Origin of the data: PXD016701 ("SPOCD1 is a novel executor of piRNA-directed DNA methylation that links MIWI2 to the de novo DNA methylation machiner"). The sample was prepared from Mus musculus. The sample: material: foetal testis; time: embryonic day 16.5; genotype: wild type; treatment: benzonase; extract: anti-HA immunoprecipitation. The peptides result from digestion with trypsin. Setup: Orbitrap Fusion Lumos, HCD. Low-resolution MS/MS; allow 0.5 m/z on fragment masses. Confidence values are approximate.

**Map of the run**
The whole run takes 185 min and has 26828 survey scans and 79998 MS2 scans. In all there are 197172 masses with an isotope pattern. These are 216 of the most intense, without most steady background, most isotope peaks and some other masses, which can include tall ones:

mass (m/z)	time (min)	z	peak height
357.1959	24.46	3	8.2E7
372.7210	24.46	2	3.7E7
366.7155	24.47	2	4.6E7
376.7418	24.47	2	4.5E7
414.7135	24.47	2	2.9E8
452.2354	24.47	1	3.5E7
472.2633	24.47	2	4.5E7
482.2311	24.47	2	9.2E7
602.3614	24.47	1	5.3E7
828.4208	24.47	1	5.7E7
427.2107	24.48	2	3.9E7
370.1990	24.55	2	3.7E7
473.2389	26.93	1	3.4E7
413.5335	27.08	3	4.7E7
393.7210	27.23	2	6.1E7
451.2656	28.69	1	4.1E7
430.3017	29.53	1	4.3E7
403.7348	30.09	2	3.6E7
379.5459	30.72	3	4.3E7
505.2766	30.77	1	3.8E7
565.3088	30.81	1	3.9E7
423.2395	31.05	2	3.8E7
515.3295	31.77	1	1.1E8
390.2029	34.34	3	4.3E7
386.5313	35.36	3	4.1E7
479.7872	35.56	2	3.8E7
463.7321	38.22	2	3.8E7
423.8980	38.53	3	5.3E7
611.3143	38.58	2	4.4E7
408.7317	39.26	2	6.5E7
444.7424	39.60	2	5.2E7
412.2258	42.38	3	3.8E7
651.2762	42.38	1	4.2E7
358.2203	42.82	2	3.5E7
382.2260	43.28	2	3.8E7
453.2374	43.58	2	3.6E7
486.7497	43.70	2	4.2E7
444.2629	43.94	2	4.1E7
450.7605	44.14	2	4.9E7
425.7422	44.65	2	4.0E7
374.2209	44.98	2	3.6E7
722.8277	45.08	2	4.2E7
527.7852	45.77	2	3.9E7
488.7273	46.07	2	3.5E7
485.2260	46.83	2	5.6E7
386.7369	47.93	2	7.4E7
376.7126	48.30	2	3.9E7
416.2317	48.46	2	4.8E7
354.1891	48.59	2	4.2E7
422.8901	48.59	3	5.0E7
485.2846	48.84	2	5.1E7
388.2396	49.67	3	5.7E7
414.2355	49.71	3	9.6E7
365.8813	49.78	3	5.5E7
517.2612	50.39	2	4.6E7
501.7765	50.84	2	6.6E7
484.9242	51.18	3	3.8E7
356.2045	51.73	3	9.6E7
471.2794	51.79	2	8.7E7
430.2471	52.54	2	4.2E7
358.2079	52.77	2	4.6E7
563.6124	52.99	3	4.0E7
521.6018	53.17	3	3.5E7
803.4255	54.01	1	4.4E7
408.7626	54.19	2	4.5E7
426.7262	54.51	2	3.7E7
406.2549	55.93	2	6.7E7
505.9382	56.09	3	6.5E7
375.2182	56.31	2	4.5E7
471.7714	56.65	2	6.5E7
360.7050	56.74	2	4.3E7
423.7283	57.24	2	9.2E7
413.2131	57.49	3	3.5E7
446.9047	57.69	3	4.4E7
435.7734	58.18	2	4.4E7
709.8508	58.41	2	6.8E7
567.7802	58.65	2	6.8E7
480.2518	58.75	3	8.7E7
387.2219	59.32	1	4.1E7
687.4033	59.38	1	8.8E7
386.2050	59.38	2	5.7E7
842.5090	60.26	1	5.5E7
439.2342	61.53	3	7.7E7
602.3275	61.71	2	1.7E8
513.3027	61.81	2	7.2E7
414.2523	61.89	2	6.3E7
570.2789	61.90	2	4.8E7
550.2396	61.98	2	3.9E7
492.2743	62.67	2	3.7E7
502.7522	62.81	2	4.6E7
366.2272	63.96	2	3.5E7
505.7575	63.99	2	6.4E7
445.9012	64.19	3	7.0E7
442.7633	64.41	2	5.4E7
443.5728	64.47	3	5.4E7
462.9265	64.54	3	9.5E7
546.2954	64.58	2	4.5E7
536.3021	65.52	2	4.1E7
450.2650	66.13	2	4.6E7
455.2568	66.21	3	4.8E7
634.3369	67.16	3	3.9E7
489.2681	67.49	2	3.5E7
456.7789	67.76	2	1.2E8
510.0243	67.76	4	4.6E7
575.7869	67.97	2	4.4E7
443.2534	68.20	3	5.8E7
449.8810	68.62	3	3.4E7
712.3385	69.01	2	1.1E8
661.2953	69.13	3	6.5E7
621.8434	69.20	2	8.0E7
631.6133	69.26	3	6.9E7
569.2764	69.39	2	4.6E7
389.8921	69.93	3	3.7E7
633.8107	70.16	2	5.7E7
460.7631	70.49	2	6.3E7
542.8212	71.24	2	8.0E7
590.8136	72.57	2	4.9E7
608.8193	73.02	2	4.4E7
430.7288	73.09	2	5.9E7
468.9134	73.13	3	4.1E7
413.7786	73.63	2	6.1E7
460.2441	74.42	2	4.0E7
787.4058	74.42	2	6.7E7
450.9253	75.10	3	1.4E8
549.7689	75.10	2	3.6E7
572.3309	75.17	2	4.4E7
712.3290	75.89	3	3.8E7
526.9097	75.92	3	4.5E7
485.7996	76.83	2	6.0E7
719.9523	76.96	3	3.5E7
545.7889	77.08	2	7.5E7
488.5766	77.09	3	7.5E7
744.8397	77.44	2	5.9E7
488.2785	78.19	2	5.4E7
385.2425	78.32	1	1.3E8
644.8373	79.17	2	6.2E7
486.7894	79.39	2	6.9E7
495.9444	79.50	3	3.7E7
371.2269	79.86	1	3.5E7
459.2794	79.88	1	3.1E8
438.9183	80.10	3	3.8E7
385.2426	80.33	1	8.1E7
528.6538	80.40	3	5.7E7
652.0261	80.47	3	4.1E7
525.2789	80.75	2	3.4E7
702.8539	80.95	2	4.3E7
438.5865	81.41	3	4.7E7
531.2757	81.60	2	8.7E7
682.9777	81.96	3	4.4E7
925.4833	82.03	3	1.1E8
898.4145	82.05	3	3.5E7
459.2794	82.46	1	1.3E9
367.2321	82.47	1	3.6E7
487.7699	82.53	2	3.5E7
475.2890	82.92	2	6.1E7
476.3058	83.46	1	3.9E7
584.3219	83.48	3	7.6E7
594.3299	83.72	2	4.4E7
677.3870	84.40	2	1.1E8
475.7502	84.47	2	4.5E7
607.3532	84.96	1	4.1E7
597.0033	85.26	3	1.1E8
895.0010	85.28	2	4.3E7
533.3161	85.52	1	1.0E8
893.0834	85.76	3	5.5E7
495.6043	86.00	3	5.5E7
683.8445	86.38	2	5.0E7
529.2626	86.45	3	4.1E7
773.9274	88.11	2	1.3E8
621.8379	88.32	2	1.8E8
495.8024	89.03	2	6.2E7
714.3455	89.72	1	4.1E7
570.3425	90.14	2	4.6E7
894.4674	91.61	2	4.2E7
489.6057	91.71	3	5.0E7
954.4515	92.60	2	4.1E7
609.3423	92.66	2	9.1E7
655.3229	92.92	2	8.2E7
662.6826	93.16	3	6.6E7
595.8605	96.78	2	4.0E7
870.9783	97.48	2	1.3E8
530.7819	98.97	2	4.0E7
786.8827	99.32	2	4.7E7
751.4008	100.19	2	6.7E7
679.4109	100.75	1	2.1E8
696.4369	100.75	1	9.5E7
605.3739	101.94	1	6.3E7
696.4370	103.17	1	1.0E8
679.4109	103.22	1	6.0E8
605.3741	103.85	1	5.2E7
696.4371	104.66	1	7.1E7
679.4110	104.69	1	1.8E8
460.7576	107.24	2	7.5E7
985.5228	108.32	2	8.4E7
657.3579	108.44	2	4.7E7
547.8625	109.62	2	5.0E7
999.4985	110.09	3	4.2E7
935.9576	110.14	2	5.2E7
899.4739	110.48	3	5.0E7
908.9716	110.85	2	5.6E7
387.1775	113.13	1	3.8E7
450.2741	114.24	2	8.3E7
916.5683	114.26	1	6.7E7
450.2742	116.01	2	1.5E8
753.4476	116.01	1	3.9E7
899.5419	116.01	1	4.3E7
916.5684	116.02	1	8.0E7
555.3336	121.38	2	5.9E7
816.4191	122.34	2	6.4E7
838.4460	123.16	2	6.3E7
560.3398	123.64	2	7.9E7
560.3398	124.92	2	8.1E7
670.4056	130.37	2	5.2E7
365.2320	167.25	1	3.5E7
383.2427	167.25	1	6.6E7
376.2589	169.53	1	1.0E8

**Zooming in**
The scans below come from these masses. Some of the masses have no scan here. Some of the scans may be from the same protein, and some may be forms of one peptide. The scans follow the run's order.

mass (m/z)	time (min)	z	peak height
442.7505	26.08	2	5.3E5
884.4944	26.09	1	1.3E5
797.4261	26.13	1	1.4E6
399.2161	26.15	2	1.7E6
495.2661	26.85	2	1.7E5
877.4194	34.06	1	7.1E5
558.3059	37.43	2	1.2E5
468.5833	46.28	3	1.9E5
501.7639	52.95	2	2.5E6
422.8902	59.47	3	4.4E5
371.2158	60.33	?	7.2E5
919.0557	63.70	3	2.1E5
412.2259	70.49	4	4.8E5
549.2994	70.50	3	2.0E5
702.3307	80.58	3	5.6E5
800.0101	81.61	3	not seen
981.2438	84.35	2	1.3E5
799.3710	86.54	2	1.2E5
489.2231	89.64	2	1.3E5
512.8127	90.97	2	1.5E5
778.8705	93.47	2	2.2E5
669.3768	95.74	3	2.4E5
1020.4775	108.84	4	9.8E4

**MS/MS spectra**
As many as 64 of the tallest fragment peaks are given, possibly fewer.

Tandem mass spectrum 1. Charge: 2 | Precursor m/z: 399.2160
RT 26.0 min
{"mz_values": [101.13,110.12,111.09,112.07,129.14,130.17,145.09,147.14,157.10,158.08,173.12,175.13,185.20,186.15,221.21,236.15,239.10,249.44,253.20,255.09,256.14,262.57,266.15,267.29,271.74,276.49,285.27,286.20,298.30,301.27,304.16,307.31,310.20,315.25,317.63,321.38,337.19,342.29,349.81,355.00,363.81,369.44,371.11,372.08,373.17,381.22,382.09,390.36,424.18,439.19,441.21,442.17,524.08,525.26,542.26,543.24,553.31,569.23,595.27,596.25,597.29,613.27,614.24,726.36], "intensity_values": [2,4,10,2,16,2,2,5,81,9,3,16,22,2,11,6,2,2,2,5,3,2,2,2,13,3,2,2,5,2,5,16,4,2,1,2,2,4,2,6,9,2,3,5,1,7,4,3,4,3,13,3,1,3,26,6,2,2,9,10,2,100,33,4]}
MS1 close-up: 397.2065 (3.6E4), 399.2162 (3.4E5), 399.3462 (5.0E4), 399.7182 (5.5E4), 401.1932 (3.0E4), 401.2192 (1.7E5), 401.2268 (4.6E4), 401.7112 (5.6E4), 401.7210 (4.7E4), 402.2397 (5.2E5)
Matched peaks:
175.13 → y1 +R
304.16 → y2 +E
441.21 → y3 +H
542.26 → y4 +T
271.74 → y4^2+
613.27 → y5 +A
307.31 → y5^2+
726.36 → y6 +I
363.81 → y6^2+
185.20 → b2 +AI
256.14 → b3 +A
424.18 → y3-NH3
525.26 → y4-NH3
595.27 → y5-H2O
596.25 → y5-NH3
157.10 → a2
390.36 → p-H2O^2+
110.12 → imm(H)
442.17 → y3 M+1
543.24 → y4 M+1
597.29 → y5-NH3 M+1
614.24 → y5 M+1
Matches:
1. AIATHER | very high

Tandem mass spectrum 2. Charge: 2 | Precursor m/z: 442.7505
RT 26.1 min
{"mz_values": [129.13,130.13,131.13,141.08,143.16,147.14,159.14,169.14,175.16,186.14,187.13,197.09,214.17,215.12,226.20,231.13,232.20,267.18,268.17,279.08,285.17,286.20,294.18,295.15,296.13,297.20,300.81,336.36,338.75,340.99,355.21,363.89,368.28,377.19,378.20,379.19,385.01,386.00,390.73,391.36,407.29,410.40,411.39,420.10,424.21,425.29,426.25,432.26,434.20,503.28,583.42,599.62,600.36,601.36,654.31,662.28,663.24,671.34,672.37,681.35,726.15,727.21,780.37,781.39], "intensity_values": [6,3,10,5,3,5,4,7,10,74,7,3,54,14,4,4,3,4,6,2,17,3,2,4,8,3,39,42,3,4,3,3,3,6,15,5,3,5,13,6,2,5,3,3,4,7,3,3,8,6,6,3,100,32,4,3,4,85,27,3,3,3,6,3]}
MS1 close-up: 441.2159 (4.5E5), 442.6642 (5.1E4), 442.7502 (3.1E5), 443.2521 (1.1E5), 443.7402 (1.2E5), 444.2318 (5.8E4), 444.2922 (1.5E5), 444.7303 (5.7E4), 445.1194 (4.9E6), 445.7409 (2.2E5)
Matched peaks:
175.16 → y1 +R
432.26 → y3 +KE
503.28 → y4 +A
600.36 → y5 +P
300.81 → y5^2+
671.34 → y6 +A
336.36 → y6^2+
214.17 → b2 +NV
285.17 → b3 +A
197.09 → b2-NH3
267.18 → b3-H2O
268.17 → b3-NH3
186.14 → a2
425.29 → a5
601.36 → y5 M+1
672.37 → y6 M+1
Matches:
1. NVAPAKER | very high

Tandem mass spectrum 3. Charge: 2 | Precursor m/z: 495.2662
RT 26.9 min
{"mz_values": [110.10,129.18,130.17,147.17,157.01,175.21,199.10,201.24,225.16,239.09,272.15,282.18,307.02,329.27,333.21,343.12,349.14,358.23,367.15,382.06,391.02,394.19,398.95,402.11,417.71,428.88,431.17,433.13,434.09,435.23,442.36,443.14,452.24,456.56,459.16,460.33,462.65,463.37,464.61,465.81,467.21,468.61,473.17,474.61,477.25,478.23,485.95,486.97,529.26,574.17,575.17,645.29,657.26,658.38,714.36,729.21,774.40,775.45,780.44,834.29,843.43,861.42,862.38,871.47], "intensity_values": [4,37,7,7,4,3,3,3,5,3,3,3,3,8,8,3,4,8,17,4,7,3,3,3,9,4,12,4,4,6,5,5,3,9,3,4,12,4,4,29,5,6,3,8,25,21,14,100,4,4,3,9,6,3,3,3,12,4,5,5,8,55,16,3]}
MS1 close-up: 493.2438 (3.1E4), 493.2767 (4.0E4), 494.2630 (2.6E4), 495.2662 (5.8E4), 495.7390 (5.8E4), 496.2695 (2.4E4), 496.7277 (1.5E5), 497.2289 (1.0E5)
Matched peaks:
147.17 → y1 +K
333.21 → y3 +GE
645.29 → y6 +ALQ
774.40 → y7 +E
861.42 → y8 +S
431.17 → y8^2+
529.26 → b5
329.27 → b6^2+ +Q
714.36 → b7 +G
843.43 → b8 +E
129.18 → y1-H2O
199.10 → b2-NH3
775.45 → y7 M+1
862.38 → y8 M+1
Matches:
1. KSEALQGEK | very high

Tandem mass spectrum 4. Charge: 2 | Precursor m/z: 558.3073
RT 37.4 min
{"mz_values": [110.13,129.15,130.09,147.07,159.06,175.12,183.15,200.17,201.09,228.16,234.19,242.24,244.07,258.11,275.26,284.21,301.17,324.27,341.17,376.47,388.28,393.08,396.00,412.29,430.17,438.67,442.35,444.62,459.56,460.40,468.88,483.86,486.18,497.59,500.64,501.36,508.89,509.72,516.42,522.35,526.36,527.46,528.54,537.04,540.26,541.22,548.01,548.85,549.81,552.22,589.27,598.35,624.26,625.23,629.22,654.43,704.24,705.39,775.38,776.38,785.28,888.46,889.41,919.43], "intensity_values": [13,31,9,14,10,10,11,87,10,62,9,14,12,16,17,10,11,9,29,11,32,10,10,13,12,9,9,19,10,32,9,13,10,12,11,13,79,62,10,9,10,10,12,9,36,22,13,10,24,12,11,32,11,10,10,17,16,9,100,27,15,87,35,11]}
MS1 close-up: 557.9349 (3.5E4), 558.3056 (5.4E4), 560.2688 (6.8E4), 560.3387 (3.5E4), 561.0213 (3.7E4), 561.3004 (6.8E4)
Matched peaks:
147.07 → y1 +K
460.40 → y4 +NKA
589.27 → y5 +E
704.24 → y6 +D
775.38 → y7 +A
388.28 → y7^2+
888.46 → y8 +I
501.36 → y9^2+ +L
228.16 → b2 +NL
341.17 → b3 +I
412.29 → b4 +A
129.15 → y1-H2O
324.27 → b3-NH3
200.17 → a2
705.39 → y6 M+1
776.38 → y7 M+1
889.41 → y8 M+1
Matches:
1. NLIADENKAK | very high

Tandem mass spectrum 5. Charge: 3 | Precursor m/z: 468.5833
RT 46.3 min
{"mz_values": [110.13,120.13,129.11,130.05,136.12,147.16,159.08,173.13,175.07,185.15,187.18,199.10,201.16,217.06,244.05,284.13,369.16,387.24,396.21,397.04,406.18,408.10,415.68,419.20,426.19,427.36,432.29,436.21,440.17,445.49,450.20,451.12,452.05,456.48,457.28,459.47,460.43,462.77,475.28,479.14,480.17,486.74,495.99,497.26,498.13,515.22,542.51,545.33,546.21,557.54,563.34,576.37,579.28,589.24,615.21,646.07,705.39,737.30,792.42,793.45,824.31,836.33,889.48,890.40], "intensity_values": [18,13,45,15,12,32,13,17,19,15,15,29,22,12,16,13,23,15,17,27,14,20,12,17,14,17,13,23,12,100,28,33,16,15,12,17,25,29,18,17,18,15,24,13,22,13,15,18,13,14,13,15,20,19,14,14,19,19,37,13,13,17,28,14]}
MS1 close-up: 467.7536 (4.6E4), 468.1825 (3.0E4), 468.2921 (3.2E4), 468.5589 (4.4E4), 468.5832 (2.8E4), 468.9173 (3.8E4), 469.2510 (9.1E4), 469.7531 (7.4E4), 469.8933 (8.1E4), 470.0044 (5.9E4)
Matched peaks:
147.16 → y1 +K
475.28 → y4 +SLK
576.37 → y5 +T
705.39 → y6 +E
792.42 → y7 +S
889.48 → y8 +P
445.49 → y8^2+
495.99 → y9^2+ +T
515.22 → b5
129.11 → y1-H2O
396.21 → b4-H2O
497.26 → b5-H2O
462.77 → p-H2O^3+
793.45 → y7 M+1
890.40 → y8 M+1
Matches:
1. QGDLTPSETSLKK | very high

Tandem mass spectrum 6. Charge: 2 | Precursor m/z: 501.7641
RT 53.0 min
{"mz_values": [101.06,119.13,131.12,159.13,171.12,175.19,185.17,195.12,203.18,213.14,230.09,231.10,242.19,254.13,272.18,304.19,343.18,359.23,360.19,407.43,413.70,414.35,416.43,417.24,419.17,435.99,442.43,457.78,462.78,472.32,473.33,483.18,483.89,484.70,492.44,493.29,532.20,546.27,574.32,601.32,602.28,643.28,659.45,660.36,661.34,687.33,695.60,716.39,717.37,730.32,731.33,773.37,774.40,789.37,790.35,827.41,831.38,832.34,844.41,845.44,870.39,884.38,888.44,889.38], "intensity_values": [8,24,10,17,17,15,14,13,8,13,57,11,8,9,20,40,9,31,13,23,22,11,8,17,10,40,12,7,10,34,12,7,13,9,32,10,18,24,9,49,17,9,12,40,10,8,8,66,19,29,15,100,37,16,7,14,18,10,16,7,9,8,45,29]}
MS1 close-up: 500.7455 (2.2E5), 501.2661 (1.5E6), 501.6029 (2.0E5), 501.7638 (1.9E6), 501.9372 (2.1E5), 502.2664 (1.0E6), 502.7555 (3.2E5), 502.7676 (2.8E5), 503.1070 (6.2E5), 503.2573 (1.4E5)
Matched peaks:
175.19 → y1 +R
304.19 → y2 +E
417.24 → y3 +L
546.27 → y4 +E
659.45 → y5 +L
716.39 → y6 +G
844.41 → y7 +Q
159.13 → b2 +AS
827.41 → y7-NH3
131.12 → a2
492.44 → p-H2O^2+
717.37 → y6 M+1
845.44 → y7 M+1
Matches:
1. ASQGLELER | very high

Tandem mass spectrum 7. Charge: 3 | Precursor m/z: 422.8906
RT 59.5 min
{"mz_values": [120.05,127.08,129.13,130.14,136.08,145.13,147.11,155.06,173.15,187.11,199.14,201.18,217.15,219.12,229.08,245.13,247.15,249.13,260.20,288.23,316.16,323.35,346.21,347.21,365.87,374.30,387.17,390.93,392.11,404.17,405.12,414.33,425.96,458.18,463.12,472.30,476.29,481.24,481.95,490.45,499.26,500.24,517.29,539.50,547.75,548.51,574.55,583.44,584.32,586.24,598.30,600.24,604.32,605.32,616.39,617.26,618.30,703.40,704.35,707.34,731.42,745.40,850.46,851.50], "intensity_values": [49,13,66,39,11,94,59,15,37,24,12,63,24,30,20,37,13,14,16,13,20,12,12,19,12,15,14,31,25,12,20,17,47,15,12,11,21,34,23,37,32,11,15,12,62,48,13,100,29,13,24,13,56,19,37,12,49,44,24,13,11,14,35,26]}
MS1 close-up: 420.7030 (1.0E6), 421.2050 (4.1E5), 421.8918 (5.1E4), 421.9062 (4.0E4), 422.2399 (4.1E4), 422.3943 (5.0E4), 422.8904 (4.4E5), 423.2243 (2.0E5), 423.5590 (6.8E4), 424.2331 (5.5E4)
Matched peaks:
147.11 → y1 +K
260.20 → y2 +L
347.21 → y3 +S
476.29 → y4 +E
604.32 → y5 +K
703.40 → y6 +V
850.46 → y7 +F
425.96 → y7^2+
490.45 → y8^2+ +E
547.75 → y9^2+ +D
583.44 → y10^2+ +A
173.15 → b2 +TA
288.23 → b3 +D
129.13 → y1-H2O
155.06 → b2-H2O
387.17 → b7-H2O^2+
145.13 → a2
120.05 → imm(F)
605.32 → y5 M+1
704.35 → y6 M+1
Matches:
1. TADEFVKESLK | very high

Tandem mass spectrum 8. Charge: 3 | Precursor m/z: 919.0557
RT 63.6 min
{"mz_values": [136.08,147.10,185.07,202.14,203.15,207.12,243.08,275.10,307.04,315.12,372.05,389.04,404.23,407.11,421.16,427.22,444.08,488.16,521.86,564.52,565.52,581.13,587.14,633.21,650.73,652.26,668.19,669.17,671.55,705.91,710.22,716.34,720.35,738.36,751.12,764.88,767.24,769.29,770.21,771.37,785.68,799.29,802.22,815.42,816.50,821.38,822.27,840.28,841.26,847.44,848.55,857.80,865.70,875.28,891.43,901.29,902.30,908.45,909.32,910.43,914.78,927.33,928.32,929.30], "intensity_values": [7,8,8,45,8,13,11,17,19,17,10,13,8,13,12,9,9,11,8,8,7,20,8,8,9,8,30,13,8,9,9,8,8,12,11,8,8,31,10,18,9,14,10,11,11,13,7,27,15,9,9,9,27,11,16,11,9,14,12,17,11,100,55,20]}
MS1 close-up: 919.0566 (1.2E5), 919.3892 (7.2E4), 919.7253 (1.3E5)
Matched peaks:
147.10 → y1 +K
307.04 → y2 +C(cam)
421.16 → y3 +N
581.13 → y4 +C(cam)
668.19 → y5 +S
769.29 → y6 +T
840.28 → y7 +A
927.33 → y8 +S
202.14 → b2 +SN
315.12 → b3 +L
444.08 → b4 +E
671.55 → b12^2+
914.78 → b16^2+
669.17 → y5 M+1
770.21 → y6 M+1
841.26 → y7 M+1
928.32 → y8 M+1
Matches:
1. SNLEMDSSHQIVC(cam)NNVSATSC(cam)NC(cam)K | very high

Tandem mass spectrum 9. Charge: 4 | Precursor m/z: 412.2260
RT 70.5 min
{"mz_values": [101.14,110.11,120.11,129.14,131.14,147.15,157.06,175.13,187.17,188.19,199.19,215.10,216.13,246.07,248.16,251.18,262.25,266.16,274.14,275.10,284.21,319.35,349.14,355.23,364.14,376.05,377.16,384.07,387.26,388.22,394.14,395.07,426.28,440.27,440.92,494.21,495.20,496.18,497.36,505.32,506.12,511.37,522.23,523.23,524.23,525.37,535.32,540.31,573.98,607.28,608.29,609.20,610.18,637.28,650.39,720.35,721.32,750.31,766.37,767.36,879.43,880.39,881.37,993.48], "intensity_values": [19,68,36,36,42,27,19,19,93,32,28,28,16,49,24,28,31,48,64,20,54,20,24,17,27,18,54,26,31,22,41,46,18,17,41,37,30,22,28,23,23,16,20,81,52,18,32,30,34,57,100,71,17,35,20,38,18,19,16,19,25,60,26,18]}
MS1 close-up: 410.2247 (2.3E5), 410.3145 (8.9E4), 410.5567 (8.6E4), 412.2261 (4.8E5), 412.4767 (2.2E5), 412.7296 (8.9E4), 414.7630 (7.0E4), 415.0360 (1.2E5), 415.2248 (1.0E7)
Matched peaks:
147.15 → y1 +K
284.21 → y2 +H
355.23 → y3 +A
540.31 → y5 +QG
767.36 → y7 +NI
384.07 → y7^2+
505.32 → y9^2+ +IE
573.98 → y10^2+ +H
274.14 → b2 +LC(cam)
387.26 → b3 +L
637.28 → b5 +IH
319.35 → b5^2+
879.43 → b7 +IE
993.48 → b8 +N
497.36 → b8^2+
129.14 → y1-H2O
266.16 → y2-H2O
394.14 → y4-H2O
522.23 → y5-H2O
246.07 → a2
376.05 → b6^2+ or y7-NH3^2+
750.31 → b6 or b13^2+
110.11 → imm(H)
Matches:
1. LC(cam)LIHIENIQGAHK | very high

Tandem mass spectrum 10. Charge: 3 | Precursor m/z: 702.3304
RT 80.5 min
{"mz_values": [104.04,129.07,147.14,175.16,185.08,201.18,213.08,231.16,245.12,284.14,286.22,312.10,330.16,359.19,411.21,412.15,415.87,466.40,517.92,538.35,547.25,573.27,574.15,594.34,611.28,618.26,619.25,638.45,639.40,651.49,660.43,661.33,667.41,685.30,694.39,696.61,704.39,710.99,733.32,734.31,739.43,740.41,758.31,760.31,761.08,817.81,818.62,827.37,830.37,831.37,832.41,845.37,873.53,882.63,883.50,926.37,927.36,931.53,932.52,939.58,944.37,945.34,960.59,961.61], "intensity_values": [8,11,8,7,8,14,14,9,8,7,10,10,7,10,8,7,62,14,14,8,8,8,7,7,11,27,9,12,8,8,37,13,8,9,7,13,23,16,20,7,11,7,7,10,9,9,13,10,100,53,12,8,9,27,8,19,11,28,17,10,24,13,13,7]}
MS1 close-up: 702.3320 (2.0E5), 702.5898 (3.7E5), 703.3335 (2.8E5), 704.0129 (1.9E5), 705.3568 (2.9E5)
Matched peaks:
175.16 → y1 +R
359.19 → y3 +PS
547.25 → y5 +ST
618.26 → y6 +A
733.32 → y7 +D
830.37 → y8 +P
415.87 → y8^2+
931.53 → y9 +T
466.40 → y9^2+
201.18 → b2 +AE
611.28 → b5 +IHC(cam)
758.31 → b6 +F
845.37 → b7 +S
944.37 → b8 +V
538.35 → b9^2+ +M
638.45 → b11^2+ +VT
245.12 → y2-NH3
827.37 → b7-H2O
926.37 → b8-H2O
286.22 → a3
696.61 → p-H2O^3+
104.04 → imm(M)
619.25 → y6 M+1
734.31 → y7 M+1
831.37 → y8 M+1
927.36 → b8-H2O M+1
932.52 → y9 M+1
945.34 → b8 M+1
Matches:
1. AEIHC(cam)FSVMVTPDASTPSR | very high

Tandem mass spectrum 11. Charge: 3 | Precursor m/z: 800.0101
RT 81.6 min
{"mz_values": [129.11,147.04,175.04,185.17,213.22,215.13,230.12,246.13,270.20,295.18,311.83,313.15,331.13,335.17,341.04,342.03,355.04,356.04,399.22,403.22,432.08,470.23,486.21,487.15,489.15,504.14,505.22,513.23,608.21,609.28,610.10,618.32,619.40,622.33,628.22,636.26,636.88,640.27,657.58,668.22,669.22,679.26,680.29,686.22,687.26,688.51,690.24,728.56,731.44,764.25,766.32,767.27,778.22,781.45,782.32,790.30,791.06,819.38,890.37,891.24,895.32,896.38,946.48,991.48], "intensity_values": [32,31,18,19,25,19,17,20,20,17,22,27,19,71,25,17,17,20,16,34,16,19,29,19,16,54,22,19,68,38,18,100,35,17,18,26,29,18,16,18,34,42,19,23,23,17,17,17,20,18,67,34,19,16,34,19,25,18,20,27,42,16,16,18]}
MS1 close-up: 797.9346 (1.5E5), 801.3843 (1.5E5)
Matched peaks:
175.04 → y1 +R
335.17 → y2 +C(cam)
608.21 → y5 +GTD
679.26 → y6 +A
766.32 → y7 +S
895.32 → y8 +E
669.22 → y13^2+
890.37 → y17^2+
731.44 → b6
215.13 → a2
618.32 → y12^2+ or b5
680.29 → y6 M+1
767.27 → y7 M+1
896.38 → y8 M+1
Matches:
1. ELSQC(cam)IC(cam)IGTPDGAESAGTDC(cam)R via the M+1 peak | high

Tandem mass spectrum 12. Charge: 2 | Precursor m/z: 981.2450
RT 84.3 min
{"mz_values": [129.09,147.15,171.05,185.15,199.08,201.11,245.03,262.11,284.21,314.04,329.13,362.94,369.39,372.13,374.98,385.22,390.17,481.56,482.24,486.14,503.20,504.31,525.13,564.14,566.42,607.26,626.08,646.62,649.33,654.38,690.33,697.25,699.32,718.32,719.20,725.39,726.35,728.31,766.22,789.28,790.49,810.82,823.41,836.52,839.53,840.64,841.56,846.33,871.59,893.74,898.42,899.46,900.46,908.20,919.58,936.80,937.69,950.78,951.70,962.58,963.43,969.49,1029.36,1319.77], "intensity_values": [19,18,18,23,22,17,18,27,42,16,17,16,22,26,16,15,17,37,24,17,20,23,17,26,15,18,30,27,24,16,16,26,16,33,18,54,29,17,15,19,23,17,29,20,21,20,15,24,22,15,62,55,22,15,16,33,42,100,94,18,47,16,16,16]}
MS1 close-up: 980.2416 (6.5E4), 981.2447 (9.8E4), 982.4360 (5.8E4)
Matched peaks: nothing assigned
Matches: no confident match

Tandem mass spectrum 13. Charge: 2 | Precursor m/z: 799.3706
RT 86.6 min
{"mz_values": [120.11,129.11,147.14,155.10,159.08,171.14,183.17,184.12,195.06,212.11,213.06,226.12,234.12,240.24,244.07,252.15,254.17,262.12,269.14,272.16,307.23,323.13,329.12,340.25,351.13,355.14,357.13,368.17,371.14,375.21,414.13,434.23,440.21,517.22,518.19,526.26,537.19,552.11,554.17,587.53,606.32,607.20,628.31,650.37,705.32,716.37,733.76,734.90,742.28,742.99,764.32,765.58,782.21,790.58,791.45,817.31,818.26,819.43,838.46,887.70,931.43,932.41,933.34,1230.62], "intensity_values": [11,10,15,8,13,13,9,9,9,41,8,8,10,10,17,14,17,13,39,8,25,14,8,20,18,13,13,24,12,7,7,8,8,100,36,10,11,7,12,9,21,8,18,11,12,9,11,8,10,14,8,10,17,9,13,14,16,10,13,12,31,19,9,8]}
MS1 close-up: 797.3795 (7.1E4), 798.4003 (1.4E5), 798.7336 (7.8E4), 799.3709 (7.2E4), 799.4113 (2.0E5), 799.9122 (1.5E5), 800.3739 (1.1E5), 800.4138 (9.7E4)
Matched peaks:
147.14 → y1 +K
434.23 → y3 +TW
606.32 → y5 +GD
705.32 → y6 +V
818.26 → y7 +L
262.12 → b2 +C(cam)T
375.21 → b3 +L
129.11 → y1-H2O
244.07 → b2-H2O
357.13 → b3-H2O
234.12 → a2
790.58 → p-H2O^2+
159.08 → imm(W)
607.20 → y5 M+1
819.43 → y7 M+1
Matches:
1. C(cam)TLSSAC(cam)LVGDTWK | very high

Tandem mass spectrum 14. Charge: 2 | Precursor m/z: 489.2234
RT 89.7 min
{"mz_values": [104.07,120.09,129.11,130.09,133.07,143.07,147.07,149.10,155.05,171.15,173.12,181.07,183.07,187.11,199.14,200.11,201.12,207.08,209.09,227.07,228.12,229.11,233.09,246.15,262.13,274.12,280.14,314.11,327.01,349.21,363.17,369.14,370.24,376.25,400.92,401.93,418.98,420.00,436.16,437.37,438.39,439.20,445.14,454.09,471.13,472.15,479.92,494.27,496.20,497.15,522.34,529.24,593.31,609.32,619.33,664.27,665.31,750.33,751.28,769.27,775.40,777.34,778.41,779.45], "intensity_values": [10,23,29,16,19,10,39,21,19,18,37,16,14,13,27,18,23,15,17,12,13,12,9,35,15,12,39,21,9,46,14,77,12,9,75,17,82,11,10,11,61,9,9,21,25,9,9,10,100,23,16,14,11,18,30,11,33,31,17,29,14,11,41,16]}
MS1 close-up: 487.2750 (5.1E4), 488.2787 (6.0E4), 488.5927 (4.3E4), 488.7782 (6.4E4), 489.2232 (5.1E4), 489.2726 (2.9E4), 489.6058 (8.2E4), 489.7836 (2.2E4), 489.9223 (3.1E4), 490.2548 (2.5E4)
Matched peaks:
147.07 → y1 +K
262.13 → y2 +D
349.21 → y3 +S
496.20 → y4 +F
609.32 → y5 +I
769.27 → y6 +C(cam)
209.09 → b2 +(pyro)-QP
369.14 → b3 +C(cam)
129.11 → y1-H2O
181.07 → a2
120.09 → imm(F)
370.24 → b3 M+1
497.15 → y4 M+1
Matches:
1. (pyro)-QPC(cam)IFSDK | very high

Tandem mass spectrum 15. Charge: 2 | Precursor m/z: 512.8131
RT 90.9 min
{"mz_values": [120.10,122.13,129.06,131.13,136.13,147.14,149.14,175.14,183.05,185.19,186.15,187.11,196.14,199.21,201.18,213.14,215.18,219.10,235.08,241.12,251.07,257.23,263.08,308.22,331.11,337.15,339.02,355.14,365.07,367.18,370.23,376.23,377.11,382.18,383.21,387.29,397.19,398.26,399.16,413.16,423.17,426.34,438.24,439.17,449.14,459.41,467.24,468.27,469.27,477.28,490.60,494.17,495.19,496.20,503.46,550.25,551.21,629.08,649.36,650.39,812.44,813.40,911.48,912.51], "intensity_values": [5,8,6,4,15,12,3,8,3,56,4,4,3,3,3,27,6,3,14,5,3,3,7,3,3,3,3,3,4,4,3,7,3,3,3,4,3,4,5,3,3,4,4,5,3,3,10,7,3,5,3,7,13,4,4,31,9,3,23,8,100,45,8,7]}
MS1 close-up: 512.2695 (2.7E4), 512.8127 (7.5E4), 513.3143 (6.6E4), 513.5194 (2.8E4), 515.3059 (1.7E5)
Matched peaks:
175.14 → y1 +R
387.29 → y3 +LV
550.25 → y4 +Y
649.36 → y5 +V
812.44 → y6 +Y
911.48 → y7 +V
213.14 → b2 +LV
376.23 → b3 +Y
257.23 → y2-NH3
370.23 → y3-NH3
185.19 → a2
136.13 → imm(Y)
551.21 → y4 M+1
650.39 → y5 M+1
813.40 → y6 M+1
Matches:
1. LVYVYLVR | high

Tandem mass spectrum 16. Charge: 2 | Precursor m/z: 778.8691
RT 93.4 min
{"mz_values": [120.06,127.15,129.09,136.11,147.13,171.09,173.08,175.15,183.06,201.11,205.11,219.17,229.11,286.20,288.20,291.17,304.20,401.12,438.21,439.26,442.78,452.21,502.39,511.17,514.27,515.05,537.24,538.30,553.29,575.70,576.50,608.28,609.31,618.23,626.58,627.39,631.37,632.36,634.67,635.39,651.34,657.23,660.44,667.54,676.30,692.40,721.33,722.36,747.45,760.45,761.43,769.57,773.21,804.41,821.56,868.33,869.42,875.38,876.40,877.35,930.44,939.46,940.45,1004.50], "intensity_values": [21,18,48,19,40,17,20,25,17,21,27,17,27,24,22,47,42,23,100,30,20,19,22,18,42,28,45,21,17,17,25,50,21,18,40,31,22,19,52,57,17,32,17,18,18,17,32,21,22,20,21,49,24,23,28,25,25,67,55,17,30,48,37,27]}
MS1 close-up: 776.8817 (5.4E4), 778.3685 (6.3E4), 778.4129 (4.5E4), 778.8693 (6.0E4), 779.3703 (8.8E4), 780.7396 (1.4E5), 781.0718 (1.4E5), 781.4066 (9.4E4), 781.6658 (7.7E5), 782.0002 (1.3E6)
Matched peaks:
147.13 → y1 +K
291.17 → y3 +GS
438.21 → y4 +F
537.24 → y5 +V
608.28 → y6 +A
721.33 → y7 +I
868.33 → y8 +M(ox)
939.46 → y9 +A
692.40 → y13^2+
173.08 → b2 +GD
286.20 → b3 +L
401.12 → b4 +D
129.09 → y1-H2O
930.44 → b9-H2O
769.57 → p-H2O^2+
120.06 → imm(F)
439.26 → y4 M+1
538.30 → y5 M+1
609.31 → y6 M+1
940.45 → y9 M+1
Matches:
1. GDLDSEAM(ox)IAVFGSK via the M+1 peak | very high

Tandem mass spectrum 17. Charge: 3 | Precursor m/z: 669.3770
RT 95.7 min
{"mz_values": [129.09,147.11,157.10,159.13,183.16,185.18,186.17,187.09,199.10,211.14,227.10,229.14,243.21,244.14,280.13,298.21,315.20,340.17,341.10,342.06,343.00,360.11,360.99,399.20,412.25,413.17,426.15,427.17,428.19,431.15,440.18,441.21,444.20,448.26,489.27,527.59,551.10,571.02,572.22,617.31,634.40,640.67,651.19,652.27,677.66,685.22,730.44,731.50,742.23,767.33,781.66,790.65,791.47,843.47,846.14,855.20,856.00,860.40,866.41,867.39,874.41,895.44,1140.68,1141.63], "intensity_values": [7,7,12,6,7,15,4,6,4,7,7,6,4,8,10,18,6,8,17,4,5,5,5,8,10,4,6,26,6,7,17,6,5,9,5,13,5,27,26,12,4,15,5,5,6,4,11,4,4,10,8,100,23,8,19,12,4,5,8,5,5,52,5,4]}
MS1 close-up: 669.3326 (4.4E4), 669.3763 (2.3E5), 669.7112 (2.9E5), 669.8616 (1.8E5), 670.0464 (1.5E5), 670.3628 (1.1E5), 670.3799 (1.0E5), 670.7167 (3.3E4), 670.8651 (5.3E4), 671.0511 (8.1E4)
Matched peaks:
147.11 → y1 +K
360.11 → y3 +NV
489.27 → y4 +E
617.31 → y5 +K
730.44 → y6 +L
843.47 → y7 +L
1140.68 → y10 +PSL
571.02 → y10^2+
790.65 → y14^2+
527.59 → y14^3+
855.20 → y15^2+ +E
640.67 → y17^3+ +PL
185.18 → b2 +SP
298.21 → b3 +L
427.17 → b4 +E
767.33 → b7 +PEN
866.41 → b8 +V
129.09 → y1-H2O
229.14 → y2-NH3
781.66 → y14-H2O^2+
846.14 → y15-H2O^2+
280.13 → b3-H2O
157.10 → a2
399.20 → a4
428.19 → b4 M+1
731.50 → y6 M+1
867.39 → b8 M+1
1141.63 → y10 M+1
Matches:
1. SPLEPENVPSLLLKENVK | very high

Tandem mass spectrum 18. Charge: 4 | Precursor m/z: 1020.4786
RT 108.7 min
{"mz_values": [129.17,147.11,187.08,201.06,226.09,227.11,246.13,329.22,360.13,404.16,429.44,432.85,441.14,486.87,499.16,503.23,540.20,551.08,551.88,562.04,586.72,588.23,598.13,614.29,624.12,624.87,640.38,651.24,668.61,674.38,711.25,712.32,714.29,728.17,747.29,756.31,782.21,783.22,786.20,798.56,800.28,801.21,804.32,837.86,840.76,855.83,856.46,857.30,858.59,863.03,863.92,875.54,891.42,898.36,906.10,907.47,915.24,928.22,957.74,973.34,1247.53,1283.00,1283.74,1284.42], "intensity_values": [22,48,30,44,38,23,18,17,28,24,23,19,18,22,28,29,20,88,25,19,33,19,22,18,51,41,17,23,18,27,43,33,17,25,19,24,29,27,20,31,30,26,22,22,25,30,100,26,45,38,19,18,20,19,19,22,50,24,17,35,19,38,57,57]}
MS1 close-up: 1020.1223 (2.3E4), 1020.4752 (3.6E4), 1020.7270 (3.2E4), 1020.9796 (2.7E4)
Matched peaks:
147.11 → y1 +K
246.13 → y2 +V
404.16 → y4 +TG
503.23 → y5 +V
640.38 → y6 +H
711.25 → y7 +A
1247.53 → y12
1283.00 → y23^2+
855.83 → y23^3+
800.28 → b7
915.24 → b8 +D
782.21 → y8 or b7-H2O
Matches:
1. M(ox)PEPEEADGEAELVPQLC(cam)VLEEYSVPC(cam)AHAAHVTGVK via the M+1 peak | high

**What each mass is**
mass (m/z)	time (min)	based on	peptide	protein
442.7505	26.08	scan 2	NVAPAKER	Ap3b1
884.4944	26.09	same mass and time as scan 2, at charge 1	NVAPAKER	Ap3b1
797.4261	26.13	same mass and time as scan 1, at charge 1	AIATHER	Wdr6
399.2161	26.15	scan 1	AIATHER	Wdr6
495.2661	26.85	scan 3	KSEALQGEK	Tut4
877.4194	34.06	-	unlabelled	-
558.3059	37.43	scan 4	NLIADENKAK	Tut4
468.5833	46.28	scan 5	QGDLTPSETSLKK	Tut4
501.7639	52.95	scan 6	ASQGLELER	Col18a1
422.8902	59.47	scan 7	TADEFVKESLK	Hsd17b3
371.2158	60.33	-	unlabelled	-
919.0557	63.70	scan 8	SNLEMDSSHQIVC(cam)NNVSATSC(cam)NC(cam)K	Tut4
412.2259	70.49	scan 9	LC(cam)LIHIENIQGAHK	Tut4
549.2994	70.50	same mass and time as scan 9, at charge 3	LC(cam)LIHIENIQGAHK	Tut4
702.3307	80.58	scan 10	AEIHC(cam)FSVMVTPDASTPSR	Wdr6
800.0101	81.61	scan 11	ELSQC(cam)IC(cam)IGTPDGAESAGTDC(cam)R via the M+1 peak	Tut4
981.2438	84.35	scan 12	unlabelled	-
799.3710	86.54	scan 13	C(cam)TLSSAC(cam)LVGDTWK	Wdr6
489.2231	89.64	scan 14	(pyro)-QPC(cam)IFSDK	Ap3b1
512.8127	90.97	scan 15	LVYVYLVR	Ap3b1 (or a close relative)
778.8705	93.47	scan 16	GDLDSEAM(ox)IAVFGSK via the M+1 peak	Wdr6
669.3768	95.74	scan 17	SPLEPENVPSLLLKENVK	Tut4
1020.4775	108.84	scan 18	M(ox)PEPEEADGEAELVPQLC(cam)VLEEYSVPC(cam)AHAAHVTGVK via the M+1 peak	Wdr6

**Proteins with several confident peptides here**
- Scans 1, 10, 13, 16 and 18: 5 peptides of tRNA (34-2'-O)-methyltransferase regulator WDR6 (Wdr6, Q99ME2). These scans cover residues 76-90, 158-171, 303-309, 809-827 and 1020-1056 of its 1125 residues.
- Scans 2, 14 and 15: 3 peptides of AP-3 complex subunit beta-1 (Ap3b1, Q9Z1T1). These scans cover residues 97-104, 807-814 and 902-909 of its 1105 residues. 1 of the peptides could also come from a close relative.
- Scans 3, 4, 5, 8, 9, 11 and 17: 7 peptides of Terminal uridylyltransferase 4 (Tut4, B2RX14). These scans cover residues 176-193, 215-223, 328-341, 601-610 and 836-894 of its 1644 residues.